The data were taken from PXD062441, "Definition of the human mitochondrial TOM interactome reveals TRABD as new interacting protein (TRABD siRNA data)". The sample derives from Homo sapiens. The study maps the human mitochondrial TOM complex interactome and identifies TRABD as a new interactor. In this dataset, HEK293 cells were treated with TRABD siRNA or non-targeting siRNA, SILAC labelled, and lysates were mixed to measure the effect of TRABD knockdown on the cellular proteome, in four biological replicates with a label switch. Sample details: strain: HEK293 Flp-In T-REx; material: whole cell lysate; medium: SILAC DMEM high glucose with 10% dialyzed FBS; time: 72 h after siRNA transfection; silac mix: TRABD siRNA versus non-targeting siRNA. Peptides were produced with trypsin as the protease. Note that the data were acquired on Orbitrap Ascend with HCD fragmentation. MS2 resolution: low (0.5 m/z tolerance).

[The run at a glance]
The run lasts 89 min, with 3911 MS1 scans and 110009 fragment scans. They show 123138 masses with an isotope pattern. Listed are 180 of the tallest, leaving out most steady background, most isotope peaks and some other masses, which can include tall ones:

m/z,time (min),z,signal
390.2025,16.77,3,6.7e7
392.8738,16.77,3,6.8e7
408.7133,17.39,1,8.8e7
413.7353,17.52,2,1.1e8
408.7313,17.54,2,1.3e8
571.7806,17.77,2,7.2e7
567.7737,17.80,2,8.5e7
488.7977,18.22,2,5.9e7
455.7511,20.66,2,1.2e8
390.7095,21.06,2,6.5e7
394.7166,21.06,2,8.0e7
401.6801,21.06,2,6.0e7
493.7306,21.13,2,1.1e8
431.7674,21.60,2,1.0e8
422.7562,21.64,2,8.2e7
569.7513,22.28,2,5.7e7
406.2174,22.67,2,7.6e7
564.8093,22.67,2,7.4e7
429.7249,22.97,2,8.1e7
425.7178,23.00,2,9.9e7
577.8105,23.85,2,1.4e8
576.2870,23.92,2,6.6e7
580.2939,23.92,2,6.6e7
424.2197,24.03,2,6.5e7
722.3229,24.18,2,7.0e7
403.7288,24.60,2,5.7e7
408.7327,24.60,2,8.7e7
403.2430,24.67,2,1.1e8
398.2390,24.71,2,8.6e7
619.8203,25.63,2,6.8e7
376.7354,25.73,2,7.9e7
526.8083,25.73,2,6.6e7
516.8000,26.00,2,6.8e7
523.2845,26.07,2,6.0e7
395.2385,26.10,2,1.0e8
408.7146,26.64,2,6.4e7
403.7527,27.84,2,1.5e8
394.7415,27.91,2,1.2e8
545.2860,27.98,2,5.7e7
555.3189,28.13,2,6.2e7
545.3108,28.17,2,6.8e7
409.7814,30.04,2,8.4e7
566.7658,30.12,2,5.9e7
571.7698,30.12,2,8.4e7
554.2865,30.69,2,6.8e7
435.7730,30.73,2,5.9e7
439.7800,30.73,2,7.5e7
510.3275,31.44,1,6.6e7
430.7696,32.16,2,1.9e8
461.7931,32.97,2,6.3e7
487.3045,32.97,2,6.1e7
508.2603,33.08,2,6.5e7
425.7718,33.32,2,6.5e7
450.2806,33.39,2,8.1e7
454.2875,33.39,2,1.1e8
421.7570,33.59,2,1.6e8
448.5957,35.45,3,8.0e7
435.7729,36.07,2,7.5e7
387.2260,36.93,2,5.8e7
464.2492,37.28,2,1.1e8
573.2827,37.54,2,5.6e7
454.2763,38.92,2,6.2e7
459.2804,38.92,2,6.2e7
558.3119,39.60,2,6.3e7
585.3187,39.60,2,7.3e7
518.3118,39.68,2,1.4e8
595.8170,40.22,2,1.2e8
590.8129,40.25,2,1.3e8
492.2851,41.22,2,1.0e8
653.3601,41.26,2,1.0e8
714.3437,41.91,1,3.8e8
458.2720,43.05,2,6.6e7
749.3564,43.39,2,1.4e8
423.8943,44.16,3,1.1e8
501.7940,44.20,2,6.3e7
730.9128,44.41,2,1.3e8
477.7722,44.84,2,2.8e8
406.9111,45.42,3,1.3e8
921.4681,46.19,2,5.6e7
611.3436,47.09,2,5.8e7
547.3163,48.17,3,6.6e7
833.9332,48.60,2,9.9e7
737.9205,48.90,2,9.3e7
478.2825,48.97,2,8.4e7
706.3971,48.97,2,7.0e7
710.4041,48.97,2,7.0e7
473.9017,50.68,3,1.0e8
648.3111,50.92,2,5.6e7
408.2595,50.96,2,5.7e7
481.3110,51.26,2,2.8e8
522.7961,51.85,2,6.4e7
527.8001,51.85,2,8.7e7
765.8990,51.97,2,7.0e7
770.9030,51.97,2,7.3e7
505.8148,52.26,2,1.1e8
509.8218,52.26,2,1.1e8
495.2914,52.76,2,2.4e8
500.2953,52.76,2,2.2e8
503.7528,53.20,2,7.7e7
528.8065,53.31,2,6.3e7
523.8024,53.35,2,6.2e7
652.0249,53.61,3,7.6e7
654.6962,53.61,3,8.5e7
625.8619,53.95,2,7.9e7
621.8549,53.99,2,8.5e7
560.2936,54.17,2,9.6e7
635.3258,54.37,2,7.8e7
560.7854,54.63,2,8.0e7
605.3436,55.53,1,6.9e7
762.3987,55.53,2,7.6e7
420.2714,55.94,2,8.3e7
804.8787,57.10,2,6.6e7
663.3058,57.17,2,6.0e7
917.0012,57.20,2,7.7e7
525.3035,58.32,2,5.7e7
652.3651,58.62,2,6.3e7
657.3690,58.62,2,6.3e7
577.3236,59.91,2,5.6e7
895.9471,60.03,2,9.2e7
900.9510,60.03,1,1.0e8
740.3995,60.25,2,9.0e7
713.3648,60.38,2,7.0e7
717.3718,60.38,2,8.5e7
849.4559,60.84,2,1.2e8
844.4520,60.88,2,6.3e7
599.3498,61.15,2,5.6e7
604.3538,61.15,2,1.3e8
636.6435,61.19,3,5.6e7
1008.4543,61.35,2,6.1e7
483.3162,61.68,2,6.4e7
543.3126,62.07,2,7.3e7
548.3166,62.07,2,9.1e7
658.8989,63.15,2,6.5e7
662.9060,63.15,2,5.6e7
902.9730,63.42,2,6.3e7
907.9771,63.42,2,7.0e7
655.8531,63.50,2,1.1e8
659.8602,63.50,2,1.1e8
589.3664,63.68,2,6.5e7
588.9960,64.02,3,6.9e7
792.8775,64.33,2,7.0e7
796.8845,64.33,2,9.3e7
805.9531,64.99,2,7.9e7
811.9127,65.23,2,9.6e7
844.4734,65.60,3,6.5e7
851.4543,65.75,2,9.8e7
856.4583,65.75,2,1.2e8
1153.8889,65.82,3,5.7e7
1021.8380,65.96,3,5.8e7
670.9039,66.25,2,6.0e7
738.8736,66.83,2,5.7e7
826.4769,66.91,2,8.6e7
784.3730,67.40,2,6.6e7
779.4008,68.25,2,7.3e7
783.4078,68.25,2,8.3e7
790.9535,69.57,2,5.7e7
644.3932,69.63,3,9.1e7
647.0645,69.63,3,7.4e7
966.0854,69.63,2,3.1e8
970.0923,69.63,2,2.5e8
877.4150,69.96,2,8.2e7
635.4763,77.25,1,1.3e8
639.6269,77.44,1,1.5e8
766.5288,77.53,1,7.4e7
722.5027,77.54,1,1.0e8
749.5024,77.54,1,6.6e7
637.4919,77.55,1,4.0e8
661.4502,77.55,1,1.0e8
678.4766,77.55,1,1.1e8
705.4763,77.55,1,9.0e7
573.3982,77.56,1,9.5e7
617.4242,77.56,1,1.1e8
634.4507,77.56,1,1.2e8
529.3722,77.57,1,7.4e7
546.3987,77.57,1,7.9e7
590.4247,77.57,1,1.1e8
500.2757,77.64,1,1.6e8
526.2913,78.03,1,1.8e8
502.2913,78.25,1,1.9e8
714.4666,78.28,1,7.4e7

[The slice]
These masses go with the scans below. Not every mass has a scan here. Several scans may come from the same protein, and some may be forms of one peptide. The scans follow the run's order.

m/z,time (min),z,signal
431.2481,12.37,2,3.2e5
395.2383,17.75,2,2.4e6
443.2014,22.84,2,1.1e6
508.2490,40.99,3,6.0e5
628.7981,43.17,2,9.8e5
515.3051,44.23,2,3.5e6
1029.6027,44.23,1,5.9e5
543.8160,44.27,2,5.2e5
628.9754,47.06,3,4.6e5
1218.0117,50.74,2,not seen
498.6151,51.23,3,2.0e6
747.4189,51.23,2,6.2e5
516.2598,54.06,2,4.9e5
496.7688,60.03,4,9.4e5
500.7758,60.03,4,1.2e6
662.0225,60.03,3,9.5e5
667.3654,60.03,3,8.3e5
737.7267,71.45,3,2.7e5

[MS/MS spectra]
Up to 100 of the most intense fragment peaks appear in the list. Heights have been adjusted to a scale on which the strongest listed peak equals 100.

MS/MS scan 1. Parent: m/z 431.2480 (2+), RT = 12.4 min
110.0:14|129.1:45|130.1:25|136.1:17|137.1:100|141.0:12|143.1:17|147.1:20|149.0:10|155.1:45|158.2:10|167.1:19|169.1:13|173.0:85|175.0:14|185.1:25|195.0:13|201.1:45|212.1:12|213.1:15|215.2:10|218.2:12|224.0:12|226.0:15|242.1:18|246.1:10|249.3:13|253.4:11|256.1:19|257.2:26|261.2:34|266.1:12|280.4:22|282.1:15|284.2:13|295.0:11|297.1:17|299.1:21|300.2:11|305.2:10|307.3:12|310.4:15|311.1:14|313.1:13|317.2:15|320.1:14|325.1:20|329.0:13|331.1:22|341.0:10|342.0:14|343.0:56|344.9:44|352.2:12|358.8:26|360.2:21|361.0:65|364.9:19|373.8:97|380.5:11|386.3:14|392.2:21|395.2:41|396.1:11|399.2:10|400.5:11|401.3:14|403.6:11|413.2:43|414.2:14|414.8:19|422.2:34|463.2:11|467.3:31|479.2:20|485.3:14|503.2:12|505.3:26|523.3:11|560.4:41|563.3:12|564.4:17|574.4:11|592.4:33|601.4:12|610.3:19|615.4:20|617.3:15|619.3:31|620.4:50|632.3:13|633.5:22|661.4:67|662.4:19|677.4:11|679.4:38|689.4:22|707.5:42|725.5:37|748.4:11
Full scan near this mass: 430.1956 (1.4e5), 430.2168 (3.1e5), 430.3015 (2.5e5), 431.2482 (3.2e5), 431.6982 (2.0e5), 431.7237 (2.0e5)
Assigned peaks: y1 +K[Label:13C(6)15N(2)] = 155.1; y2 +S = 242.1; y3 +G = 299.1; y5 +PA = 467.3; y6 +R[Label:13C(6)15N(4)] = 633.5; y7^2+ +L = 373.8; b3 +DLR[Label:13C(6)15N(4)] = 395.2; b5 +PA = 563.3; b6 +G = 620.4; b7 +S = 707.5; y1-H2O = 137.1; b7-H2O = 689.4; a2 = 201.1; prec-H2O^2+ = 422.2; b3 iso1 = 396.1
Leading candidate: DLR[Label:13C(6)15N(4)]PAGSK[Label:13C(6)15N(2)] - high, 99%

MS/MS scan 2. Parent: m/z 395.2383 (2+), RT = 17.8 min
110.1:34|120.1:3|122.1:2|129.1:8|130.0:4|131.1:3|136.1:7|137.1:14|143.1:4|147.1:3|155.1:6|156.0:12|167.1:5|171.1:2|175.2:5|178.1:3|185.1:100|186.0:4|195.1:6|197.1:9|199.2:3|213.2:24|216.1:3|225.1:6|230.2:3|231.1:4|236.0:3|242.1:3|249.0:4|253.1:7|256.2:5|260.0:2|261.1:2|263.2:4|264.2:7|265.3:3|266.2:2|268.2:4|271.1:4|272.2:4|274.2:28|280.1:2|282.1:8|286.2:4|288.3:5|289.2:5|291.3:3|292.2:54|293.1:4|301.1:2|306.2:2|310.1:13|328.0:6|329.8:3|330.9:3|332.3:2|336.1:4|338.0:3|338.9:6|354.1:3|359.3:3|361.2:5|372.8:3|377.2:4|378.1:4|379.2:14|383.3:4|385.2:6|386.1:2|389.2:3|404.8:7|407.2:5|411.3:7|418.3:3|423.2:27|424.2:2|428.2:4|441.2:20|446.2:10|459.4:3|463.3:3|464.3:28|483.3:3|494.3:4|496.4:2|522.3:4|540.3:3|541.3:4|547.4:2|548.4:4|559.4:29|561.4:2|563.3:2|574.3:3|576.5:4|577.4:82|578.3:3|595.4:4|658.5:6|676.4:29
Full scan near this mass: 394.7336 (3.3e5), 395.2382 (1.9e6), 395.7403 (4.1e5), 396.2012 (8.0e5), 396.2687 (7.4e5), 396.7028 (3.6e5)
Assigned peaks: y1 +K[Label:13C(6)15N(2)] = 155.1; y2 +H = 292.2; y3 +D = 407.2; y4 +G = 464.3; y5 +I = 577.4; y6 +V = 676.4; b2 +LV = 213.2; b4 +IG = 383.3; y1-H2O = 137.1; y2-H2O = 274.2; y4-H2O = 446.2; y5-H2O = 559.4; b2-H2O = 195.1; a2 = 185.1; imm(H) = 110.1; y5 iso1 = 578.3
Leading candidate: LVIGDHK[Label:13C(6)15N(2)] - high, 99%

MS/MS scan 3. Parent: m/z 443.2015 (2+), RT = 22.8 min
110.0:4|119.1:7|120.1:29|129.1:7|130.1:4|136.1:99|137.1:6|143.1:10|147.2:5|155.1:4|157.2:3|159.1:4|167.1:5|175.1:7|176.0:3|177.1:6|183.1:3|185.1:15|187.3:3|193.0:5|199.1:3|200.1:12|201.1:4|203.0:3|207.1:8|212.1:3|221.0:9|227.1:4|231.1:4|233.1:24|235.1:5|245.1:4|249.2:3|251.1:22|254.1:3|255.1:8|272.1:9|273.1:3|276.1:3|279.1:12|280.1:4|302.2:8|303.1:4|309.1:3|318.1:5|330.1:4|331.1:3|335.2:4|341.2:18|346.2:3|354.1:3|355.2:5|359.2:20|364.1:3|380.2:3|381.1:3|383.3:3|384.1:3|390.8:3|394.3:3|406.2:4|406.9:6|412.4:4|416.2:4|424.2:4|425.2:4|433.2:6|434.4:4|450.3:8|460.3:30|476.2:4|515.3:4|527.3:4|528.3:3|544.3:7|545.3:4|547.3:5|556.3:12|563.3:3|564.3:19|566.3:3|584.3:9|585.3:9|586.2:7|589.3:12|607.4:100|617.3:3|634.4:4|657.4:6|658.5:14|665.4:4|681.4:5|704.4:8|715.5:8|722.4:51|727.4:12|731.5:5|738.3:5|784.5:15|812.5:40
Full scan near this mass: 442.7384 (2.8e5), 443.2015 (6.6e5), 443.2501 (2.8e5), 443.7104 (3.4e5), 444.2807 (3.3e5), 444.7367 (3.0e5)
Assigned peaks: y1 +R[Label:13C(6)15N(4)] = 185.1; y2 +S = 272.1; y3 +S = 359.2; y4 +T = 460.3; y5 +F = 607.4; y6 +D = 722.4; b2 +YD = 279.1; b4 +FT = 527.3; y1-H2O = 167.1; y2-NH3 = 255.1; y3-H2O = 341.2; y5-H2O = 589.3; y6-H2O = 704.4; a2 = 251.1; imm(F) = 120.1
Leading candidate: YDFTSSR[Label:13C(6)15N(4)] - high, 99%

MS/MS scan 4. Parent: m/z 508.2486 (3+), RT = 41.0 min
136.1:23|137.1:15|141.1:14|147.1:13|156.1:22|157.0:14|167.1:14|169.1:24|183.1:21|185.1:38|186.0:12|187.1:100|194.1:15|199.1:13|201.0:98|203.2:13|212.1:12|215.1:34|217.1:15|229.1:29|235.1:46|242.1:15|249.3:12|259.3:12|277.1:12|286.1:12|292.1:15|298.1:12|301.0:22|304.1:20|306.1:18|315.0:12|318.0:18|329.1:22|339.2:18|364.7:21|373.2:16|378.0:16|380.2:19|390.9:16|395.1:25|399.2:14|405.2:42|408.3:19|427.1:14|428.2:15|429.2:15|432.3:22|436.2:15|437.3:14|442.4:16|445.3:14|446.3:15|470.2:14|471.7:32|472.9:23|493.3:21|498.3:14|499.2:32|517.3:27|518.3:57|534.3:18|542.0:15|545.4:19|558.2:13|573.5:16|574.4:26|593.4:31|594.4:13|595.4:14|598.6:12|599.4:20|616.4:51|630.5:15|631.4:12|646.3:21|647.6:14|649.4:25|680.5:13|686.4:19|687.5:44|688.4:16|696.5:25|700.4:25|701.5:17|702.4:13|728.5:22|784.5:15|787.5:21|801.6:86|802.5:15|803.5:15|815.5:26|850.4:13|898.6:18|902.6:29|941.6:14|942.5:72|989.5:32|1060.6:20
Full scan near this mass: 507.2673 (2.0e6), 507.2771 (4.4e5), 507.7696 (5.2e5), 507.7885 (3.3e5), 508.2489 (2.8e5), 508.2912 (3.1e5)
Assigned peaks: y1 +R[Label:13C(6)15N(4)] = 185.1; y2 +G = 242.1; y3 +Y = 405.2; y4 +L = 518.3; y5 +M = 649.4; y8 +PNE = 989.5; y10^2+ +HA = 599.4; b2 +ID = 229.1; b5 +PHA = 534.3; b7^2+ +PN = 373.2; y1-H2O = 167.1; a2 = 201.0; a3 = 298.1; imm(Y) = 136.1
Leading candidate: IDPHAPNEMLYGR[Label:13C(6)15N(4)] - high, 99%

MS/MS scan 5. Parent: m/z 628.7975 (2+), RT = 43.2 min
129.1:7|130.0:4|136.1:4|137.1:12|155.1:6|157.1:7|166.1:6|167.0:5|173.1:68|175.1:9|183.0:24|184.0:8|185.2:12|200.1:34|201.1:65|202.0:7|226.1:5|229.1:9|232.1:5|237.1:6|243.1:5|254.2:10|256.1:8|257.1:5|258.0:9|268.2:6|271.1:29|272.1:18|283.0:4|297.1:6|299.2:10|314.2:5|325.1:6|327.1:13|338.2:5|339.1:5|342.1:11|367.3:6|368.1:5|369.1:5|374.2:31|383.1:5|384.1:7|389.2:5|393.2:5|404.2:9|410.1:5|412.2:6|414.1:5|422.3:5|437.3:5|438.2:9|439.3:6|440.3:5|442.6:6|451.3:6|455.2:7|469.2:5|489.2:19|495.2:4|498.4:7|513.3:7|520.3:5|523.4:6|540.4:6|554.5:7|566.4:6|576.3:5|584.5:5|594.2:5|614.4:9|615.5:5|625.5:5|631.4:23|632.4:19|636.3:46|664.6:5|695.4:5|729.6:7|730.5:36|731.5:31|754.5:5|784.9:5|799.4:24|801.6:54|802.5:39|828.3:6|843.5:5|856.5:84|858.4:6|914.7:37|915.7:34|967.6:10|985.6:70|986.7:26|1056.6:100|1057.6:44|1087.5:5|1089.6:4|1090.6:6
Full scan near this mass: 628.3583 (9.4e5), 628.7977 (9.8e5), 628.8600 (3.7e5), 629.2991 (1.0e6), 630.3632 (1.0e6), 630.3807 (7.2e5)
Assigned peaks: y1 +R = 175.1; y2 +G = 232.1; y4 +AA = 374.2; y5 +D = 489.2; y6 +F = 636.3; y7 +Y = 799.4; y8 +G = 856.5; y9 +E = 985.6; y10 +A = 1056.6; b2 +SL = 201.1; y1-H2O = 157.1; b2-H2O = 183.0; b3-H2O = 254.2; b4-H2O = 383.1; a2 = 173.1; imm(Y) = 136.1; y9 iso1 = 986.7; y10 iso1 = 1057.6
Leading candidate: SLAEGYFDAAGR - high, 99%

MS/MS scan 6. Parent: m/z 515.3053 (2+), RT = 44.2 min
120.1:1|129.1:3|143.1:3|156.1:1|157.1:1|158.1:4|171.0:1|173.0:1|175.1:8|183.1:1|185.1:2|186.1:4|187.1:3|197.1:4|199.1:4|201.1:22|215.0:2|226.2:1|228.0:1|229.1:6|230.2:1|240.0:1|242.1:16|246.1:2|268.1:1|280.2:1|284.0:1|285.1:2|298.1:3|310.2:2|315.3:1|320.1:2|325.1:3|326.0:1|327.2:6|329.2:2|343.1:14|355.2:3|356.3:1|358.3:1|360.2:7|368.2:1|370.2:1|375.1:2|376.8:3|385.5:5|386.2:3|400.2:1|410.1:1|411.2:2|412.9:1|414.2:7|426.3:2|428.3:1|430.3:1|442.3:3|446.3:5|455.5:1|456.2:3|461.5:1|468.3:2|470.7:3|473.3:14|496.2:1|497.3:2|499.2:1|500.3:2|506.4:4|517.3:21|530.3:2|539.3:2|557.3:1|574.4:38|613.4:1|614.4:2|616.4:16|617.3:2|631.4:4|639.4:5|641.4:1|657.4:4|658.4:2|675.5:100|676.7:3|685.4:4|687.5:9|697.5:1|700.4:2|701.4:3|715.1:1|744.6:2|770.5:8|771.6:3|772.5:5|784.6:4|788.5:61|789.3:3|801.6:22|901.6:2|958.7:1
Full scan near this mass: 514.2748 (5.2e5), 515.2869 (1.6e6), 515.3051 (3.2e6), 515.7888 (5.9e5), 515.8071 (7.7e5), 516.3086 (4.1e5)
Assigned peaks: y1 +R = 175.1; y2 +A = 246.1; y3 +N = 360.2; y4 +L = 473.3; y5 +T = 574.4; y6 +T = 675.5; y7 +L = 788.5; b2 +AG = 129.1; b3 +I = 242.1; b4 +L = 355.2; b8 = 784.6; y1-NH3 = 158.1; y2-NH3 = 229.1; y3-NH3 = 343.1; y6-H2O = 657.4; y7-H2O = 770.5; a4 = 327.2; prec-H2O^2+ = 506.4; y6 iso1 = 676.7; y7-H2O iso1 = 771.6; y7 iso1 = 789.3
Leading candidate: AGILTTLNAR - high, 99%

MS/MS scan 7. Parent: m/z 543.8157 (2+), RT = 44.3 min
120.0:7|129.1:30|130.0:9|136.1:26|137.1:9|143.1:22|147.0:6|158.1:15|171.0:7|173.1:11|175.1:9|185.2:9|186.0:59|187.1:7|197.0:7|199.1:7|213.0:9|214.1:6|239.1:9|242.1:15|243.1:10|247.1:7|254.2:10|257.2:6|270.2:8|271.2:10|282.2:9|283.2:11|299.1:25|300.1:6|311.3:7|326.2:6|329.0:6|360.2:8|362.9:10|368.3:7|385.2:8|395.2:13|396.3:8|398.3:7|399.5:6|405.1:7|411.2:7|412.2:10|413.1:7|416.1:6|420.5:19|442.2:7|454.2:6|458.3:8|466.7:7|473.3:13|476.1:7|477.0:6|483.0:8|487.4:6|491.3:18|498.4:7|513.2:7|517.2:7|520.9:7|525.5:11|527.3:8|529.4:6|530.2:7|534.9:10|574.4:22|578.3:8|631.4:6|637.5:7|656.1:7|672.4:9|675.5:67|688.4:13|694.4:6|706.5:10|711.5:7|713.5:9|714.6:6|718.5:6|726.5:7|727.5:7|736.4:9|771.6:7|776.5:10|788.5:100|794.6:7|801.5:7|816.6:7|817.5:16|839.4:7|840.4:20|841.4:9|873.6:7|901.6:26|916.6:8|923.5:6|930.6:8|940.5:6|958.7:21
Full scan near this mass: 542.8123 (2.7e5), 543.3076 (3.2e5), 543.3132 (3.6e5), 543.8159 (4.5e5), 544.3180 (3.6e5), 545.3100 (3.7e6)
Against scan 6, this peptide measures about 57.02 Da heavier. Shared peaks include that scan's y1, y3, y4, y5, y6 and y7. Shifted by that mass: scan 6's b2 to 186.0, b3 to 299.1, b4 to 412.2.
Assigned peaks: y1 +R = 175.1; y3 +NA = 360.2; y4 +L = 473.3; y5 +T = 574.4; y6 +T = 675.5; y7 +L = 788.5; y8 +I = 901.6; y9 +G = 958.7; b1 +[Carbamidomethyl]-A = 129.1; b2 +G = 186.0; b3 +I = 299.1; b4 +L = 412.2; y9-H2O = 940.5; a3 = 271.2; a2 or y1-NH3 = 158.1; prec-H2O^2+ = 534.9
Leading candidate: [Carbamidomethyl]-AGILTTLNAR - fairly high, 85%; alternatively anything else - very low, 15%

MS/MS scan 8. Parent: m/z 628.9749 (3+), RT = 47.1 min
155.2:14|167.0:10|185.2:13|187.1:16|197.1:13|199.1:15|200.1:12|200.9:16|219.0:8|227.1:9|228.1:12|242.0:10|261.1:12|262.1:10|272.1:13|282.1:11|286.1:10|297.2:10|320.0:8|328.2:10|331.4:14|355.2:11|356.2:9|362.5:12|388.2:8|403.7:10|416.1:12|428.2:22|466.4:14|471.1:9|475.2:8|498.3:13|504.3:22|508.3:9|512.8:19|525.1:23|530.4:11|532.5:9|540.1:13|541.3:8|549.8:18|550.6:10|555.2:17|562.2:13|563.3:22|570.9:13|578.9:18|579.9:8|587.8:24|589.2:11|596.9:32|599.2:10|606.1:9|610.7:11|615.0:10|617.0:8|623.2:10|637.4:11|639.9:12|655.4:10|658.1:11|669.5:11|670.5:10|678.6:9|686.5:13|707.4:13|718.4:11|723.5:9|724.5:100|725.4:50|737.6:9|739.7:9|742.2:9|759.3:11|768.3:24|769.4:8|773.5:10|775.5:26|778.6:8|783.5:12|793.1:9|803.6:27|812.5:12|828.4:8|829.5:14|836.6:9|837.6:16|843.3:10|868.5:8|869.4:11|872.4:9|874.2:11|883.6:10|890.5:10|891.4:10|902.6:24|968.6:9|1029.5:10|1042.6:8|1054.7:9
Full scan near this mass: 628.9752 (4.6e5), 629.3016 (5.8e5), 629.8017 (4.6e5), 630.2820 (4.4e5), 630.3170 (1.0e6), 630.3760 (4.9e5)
Assigned peaks: y1 +R[Label:13C(6)15N(4)] = 185.2; y4 +ALE = 498.3; y6 +PE = 724.5; y7 +L = 837.6; y14^2+ = 812.5; y6 iso1 = 725.4
Leading candidate: TC[Carbamidomethyl]AYTNHTVLPEALER[Label:13C(6)15N(4)] - high, 99%

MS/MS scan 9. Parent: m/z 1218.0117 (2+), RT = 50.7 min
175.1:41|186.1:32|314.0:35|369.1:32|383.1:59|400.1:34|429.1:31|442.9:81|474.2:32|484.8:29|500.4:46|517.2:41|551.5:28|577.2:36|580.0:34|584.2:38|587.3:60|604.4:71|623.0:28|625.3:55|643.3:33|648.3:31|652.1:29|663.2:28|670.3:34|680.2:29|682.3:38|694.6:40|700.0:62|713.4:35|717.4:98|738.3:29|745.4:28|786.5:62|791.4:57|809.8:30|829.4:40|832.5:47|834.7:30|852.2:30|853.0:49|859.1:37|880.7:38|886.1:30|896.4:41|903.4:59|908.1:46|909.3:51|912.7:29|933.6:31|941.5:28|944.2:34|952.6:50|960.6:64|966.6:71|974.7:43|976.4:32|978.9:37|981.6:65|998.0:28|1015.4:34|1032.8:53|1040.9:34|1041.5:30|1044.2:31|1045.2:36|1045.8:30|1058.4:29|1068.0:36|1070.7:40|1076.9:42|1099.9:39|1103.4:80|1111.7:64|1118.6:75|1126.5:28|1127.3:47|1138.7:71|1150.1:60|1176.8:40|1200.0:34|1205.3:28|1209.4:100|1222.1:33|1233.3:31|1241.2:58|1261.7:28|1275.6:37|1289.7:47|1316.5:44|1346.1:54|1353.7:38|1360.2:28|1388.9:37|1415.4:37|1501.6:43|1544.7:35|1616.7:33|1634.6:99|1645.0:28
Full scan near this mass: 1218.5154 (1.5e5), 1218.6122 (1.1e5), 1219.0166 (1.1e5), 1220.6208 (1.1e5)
Assigned peaks: y1 +R = 175.1; y5 = 604.4; y6 +L = 717.4; y7 +D = 832.5; y8 +A = 903.4; y9 +A = 974.7; y10 +E = 1103.4; y11 +W = 1289.7; y15 = 1634.6; b7-H2O = 670.3; prec-H2O^2+ = 1209.4
Leading candidate: SASPDDDLGSSNWEAADLGNEER - high, 99%

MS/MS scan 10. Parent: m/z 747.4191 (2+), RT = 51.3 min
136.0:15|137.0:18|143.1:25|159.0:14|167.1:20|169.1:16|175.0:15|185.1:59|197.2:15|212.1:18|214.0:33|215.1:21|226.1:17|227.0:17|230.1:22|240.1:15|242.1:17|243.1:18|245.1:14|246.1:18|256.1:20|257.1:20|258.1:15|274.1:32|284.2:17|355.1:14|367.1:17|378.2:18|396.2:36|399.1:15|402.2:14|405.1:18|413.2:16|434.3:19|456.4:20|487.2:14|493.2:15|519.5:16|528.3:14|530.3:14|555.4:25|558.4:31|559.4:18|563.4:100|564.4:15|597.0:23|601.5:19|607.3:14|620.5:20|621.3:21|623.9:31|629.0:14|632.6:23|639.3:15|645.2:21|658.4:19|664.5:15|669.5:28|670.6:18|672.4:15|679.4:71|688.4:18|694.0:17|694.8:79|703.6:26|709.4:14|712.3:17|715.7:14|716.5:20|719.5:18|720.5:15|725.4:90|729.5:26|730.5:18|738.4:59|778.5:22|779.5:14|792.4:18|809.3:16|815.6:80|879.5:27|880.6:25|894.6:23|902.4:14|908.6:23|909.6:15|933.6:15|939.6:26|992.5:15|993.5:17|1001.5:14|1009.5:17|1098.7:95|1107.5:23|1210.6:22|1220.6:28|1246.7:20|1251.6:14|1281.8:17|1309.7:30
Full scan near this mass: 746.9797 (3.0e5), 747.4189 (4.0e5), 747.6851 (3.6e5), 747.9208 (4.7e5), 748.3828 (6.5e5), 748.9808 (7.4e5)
Assigned peaks: y1 +R[Label:13C(6)15N(4)] = 185.1; y2 +V = 284.2; y4 +AT = 456.4; y6 +IF = 716.5; y7 +V = 815.6; y9 +AD = 1001.5; y10 +P = 1098.7; b2 +TQ = 230.1; b3 +R[Label:13C(6)15N(4)] = 396.2; b4 +P = 493.2; b5 +A = 564.4; b6 +D = 679.4; b11 = 1210.6; b12 +V = 1309.7; y11-H2O = 1246.7; y11-H2O^2+ = 623.9; b2-H2O = 212.1; b3-H2O = 378.2; prec-H2O^2+ = 738.4
Leading candidate: TQR[Label:13C(6)15N(4)]PADVIFATVR[Label:13C(6)15N(4)] - high, 99%

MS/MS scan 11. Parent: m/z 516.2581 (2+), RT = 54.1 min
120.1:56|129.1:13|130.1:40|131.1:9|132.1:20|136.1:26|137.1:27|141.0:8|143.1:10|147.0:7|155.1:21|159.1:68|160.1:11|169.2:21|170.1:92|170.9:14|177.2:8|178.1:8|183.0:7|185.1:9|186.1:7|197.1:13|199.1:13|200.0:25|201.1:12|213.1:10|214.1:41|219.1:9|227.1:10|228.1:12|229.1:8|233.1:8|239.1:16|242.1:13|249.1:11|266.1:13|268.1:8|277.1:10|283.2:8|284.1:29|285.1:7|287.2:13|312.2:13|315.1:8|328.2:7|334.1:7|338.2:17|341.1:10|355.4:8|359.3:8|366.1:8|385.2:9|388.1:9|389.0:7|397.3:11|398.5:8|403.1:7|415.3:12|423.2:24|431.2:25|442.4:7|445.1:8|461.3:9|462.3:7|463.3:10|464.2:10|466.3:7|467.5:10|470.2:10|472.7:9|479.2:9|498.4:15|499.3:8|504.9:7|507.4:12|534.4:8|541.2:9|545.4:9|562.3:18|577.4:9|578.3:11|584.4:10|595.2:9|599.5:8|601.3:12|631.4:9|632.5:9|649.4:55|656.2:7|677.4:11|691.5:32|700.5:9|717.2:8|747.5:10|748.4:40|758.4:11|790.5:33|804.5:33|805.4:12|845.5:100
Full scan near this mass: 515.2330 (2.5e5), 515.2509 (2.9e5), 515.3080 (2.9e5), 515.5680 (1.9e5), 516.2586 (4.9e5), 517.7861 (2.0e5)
Assigned peaks: y1 +K[Label:13C(6)15N(2)] = 155.1; y3 +FE = 431.2; y4 +M = 562.3; y5 +S = 649.4; y6 +V = 748.4; y7 +P = 845.5; b4 = 470.2; b5 +M = 601.3; b2-H2O = 266.1; y2 or b2 = 284.1; prec-H2O^2+ = 507.4; imm(F) = 120.1
Leading candidate: WPVSMFEK[Label:13C(6)15N(2)] - high, 99%

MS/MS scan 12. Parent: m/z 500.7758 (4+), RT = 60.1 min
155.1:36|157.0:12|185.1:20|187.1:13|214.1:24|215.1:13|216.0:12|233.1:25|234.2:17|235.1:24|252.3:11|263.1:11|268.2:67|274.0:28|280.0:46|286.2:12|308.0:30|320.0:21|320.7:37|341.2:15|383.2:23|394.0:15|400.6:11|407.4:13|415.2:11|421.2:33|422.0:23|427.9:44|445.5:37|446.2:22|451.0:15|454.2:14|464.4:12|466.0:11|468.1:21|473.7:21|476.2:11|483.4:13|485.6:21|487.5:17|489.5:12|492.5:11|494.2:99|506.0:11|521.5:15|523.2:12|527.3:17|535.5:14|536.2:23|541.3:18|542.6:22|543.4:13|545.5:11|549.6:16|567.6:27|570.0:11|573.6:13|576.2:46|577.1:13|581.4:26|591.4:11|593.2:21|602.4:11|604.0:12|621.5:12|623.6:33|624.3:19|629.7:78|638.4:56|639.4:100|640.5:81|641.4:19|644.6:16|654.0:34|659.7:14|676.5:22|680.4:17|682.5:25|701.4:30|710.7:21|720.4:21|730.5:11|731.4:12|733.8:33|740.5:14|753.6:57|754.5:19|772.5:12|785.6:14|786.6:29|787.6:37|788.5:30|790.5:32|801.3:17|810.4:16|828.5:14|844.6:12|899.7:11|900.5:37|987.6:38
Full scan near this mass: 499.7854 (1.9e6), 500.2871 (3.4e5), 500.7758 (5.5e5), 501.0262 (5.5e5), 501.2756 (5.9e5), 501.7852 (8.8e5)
Assigned peaks: y1 +K[Label:13C(6)15N(2)] = 155.1; y2 +I = 268.2; y5 +IAE = 581.4; y6 +T = 682.5; y7 +A = 753.6; y9 +PH = 987.6; y9^2+ = 494.2; y12^2+ +K[Label:13C(6)15N(2)]VE = 676.5; y13^2+ +D = 733.8; y14^2+ +L = 790.5; y16^3+ +C[Carbamidomethyl]F = 629.7; b2 +LC[Carbamidomethyl] = 274.0; b3 +F = 421.2; b10^2+ = 624.3; y7 iso1 = 754.5
Leading candidate: LC[Carbamidomethyl]FLDK[Label:13C(6)15N(2)]VEPHATIAEIK[Label:13C(6)15N(2)] - high, 99%

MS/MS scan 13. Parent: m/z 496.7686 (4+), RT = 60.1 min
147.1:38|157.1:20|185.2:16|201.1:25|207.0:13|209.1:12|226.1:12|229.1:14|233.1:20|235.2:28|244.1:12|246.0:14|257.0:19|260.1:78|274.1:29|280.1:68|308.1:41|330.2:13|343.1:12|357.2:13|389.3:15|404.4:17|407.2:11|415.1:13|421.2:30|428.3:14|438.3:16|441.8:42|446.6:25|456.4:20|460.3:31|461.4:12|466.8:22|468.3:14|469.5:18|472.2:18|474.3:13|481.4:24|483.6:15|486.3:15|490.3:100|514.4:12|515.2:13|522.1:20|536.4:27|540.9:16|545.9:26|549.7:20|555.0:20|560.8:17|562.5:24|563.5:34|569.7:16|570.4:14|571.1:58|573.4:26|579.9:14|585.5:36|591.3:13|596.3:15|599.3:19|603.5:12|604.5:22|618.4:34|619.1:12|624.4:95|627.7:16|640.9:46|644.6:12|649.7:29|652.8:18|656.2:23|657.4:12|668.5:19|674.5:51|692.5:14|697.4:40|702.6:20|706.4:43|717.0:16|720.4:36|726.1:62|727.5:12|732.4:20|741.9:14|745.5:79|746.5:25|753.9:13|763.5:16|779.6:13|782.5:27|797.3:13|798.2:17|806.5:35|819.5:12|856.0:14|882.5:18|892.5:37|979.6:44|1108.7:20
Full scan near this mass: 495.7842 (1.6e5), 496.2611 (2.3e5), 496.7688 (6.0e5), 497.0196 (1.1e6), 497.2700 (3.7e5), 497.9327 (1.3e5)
Compared with scan 12, the neutral mass is about 16.03 Da lighter. The peaks in common include that scan's b2 and b3. Shifted by that mass, divided by the ion's charge: that scan's y12^2+ to 668.5, y13^2+ to 726.1, y14^2+ to 782.5, y16^3+ to 624.4.
Assigned peaks: y1 +K = 147.1; y2 +I = 260.1; y3 +E = 389.3; y4 +A = 460.3; y5 +I = 573.4; y6 +T = 674.5; y7 +A = 745.5; y8 +H = 882.5; y8^2+ = 441.8; y9 +P = 979.6; y9^2+ = 490.3; y10 +E = 1108.7; y10^2+ = 555.0; y11^2+ +V = 604.5; y12^2+ +K = 668.5; y13^2+ +D = 726.1; y14^2+ +L = 782.5; y15^2+ +F = 856.0; y15^3+ = 571.1; y16^3+ +C[Carbamidomethyl] = 624.4; b2 +LC[Carbamidomethyl] = 274.1; b3 +F = 421.2; b12^2+ = 706.4; y7-H2O = 727.5; a2 = 246.0; y4 iso1 = 461.4; y7 iso1 = 746.5
Leading candidate: LC[Carbamidomethyl]FLDKVEPHATIAEIK - high, 99%

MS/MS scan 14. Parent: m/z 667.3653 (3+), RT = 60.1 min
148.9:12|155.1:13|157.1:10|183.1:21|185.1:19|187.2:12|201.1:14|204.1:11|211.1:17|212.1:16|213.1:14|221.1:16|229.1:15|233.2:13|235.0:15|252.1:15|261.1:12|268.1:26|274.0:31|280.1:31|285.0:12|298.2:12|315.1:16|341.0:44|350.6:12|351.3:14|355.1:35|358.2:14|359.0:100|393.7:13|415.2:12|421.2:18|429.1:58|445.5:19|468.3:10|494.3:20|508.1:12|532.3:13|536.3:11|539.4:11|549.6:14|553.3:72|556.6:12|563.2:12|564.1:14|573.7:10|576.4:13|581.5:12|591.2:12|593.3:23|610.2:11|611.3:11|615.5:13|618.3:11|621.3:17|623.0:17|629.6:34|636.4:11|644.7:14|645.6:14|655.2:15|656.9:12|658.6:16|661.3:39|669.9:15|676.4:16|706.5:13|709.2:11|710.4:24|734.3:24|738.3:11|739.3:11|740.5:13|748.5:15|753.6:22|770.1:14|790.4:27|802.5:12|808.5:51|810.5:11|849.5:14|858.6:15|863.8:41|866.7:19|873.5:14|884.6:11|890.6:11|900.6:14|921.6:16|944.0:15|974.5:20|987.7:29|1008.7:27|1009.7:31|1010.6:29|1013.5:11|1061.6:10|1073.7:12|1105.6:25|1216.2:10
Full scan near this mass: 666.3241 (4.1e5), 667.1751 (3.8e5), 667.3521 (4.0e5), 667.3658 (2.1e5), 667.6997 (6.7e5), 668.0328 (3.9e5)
Same neutral mass as scan 12, in a different charge state and at about the same time. Shared peaks include that scan's y1, y2, y5, y7, y9, y9^2+, y12^2+ and y14^2+.
Assigned peaks: y1 +K[Label:13C(6)15N(2)] = 155.1; y2 +I = 268.1; y4 +AE = 468.3; y5 +I = 581.5; y7 +AT = 753.6; y8 +H = 890.6; y9 +P = 987.7; y9^2+ = 494.3; y12^2+ +K[Label:13C(6)15N(2)]VE = 676.4; y14^2+ +LD = 790.4; y15^2+ +F = 863.8; y16^2+ +C[Carbamidomethyl] = 944.0; b2 +LC[Carbamidomethyl] = 274.0; b3 +F = 421.2; b7 = 884.6; b8 +E = 1013.5; b12^2+ = 710.4; b14^2+ +IA = 802.5; prec-H2O^3+ = 661.3
Leading candidate: LC[Carbamidomethyl]FLDK[Label:13C(6)15N(2)]VEPHATIAEIK[Label:13C(6)15N(2)] - high, 99%

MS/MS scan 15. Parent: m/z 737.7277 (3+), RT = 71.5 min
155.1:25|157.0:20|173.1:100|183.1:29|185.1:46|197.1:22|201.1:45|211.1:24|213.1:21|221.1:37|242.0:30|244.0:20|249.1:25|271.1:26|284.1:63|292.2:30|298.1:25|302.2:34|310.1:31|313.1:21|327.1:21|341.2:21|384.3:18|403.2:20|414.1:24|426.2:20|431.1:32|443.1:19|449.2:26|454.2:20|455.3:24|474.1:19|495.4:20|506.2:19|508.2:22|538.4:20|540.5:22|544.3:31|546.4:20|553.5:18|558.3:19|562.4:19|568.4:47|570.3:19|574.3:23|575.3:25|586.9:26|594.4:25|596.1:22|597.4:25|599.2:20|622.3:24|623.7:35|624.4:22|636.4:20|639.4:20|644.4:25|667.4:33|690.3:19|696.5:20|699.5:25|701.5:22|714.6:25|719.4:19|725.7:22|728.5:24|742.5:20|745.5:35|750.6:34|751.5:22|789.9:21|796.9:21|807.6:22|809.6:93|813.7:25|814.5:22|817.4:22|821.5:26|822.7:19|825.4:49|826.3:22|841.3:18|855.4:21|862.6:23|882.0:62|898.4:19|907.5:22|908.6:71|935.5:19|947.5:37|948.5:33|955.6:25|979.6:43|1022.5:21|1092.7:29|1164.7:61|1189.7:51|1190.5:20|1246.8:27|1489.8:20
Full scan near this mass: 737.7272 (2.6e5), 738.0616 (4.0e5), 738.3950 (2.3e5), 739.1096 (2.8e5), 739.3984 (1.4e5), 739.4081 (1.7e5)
Assigned peaks: y1 +K[Label:13C(6)15N(2)] = 155.1; y2 +H = 292.2; y3 +Y = 455.3; y4 +L = 568.4; y5 +V = 667.4; y7 +AA = 809.6; y8 +V = 908.6; y9 +A = 979.6; y10 +L = 1092.7; y11 +P = 1189.7; y12 +G = 1246.8; y12^2+ = 623.7; y15 +GDA = 1489.8; y15^2+ = 745.5; y16^2+ +C[Carbamidomethyl] = 825.4; y17^2+ +L = 882.0; y18^2+ +F = 955.6; b2 +SI = 201.1; b3 +T = 302.2; b4 +F = 449.2; b5 +L = 562.4; b10 = 1022.5; b2-H2O = 183.1; b5-H2O = 544.3; b15-H2O^2+ = 728.5; a2 = 173.1; y11 iso1 = 1190.5
Leading candidate: SITFLC[Carbamidomethyl]GDAGPLAVAAVLYHK[Label:13C(6)15N(2)] - high, 99%

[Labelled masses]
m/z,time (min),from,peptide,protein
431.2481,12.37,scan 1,DLR[Label:13C(6)15N(4)]PAGSK[Label:13C(6)15N(2)],TECR
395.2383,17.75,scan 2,LVIGDHK[Label:13C(6)15N(2)],SMAP
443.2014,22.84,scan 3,YDFTSSR[Label:13C(6)15N(4)],TECR
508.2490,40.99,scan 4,IDPHAPNEMLYGR[Label:13C(6)15N(4)],LANCL1
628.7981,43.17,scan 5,SLAEGYFDAAGR,LANCL1
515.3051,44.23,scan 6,AGILTTLNAR,MCM7
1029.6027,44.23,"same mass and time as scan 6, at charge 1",AGILTTLNAR,MCM7
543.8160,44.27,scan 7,[Carbamidomethyl]-AGILTTLNAR,MCM7
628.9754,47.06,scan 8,TC[Carbamidomethyl]AYTNHTVLPEALER[Label:13C(6)15N(4)],PYGB (or a close relative)
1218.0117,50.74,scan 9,SASPDDDLGSSNWEAADLGNEER,SMAP
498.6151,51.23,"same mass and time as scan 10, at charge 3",TQR[Label:13C(6)15N(4)]PADVIFATVR[Label:13C(6)15N(4)],MCM7
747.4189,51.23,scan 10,TQR[Label:13C(6)15N(4)]PADVIFATVR[Label:13C(6)15N(4)],MCM7
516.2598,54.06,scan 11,WPVSMFEK[Label:13C(6)15N(2)],PYGB
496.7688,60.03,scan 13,LC[Carbamidomethyl]FLDKVEPHATIAEIK,TECR
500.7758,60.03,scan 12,LC[Carbamidomethyl]FLDK[Label:13C(6)15N(2)]VEPHATIAEIK[Label:13C(6)15N(2)],TECR
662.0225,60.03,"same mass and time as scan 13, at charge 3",LC[Carbamidomethyl]FLDKVEPHATIAEIK,TECR
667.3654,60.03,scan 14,LC[Carbamidomethyl]FLDK[Label:13C(6)15N(2)]VEPHATIAEIK[Label:13C(6)15N(2)],TECR
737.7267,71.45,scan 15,SITFLC[Carbamidomethyl]GDAGPLAVAAVLYHK[Label:13C(6)15N(2)],LANCL1

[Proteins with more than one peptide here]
- Scans 1, 3, 12, 13 and 14: 3 peptides of Very-long-chain enoyl-CoA reductase (TECR, Q9NZ01). These scans cover residues 17-33, 117-123 and 217-224 of its 308 residues.
- Scans 2 and 9: 2 peptides of Small acidic protein (SMAP, O00193). These scans cover residues 15-37 and 56-62 of its 183 residues.
- Scans 4, 5 and 15: 3 peptides of Glutathione S-transferase LANCL1 (LANCL1, O43813). These scans cover residues 16-27, 103-123 and 143-155 of its 399 residues.
- Scans 6, 7 and 10: 2 peptides of DNA replication licensing factor MCM7 (MCM7, P33993). These scans cover residues 472-481 and 654-666 of its 719 residues.
- Scans 8 and 11: 2 peptides of Glycogen phosphorylase, brain form (PYGB, P11216). These scans cover residues 372-395 of its 843 residues. 1 of the peptides could also come from a close relative.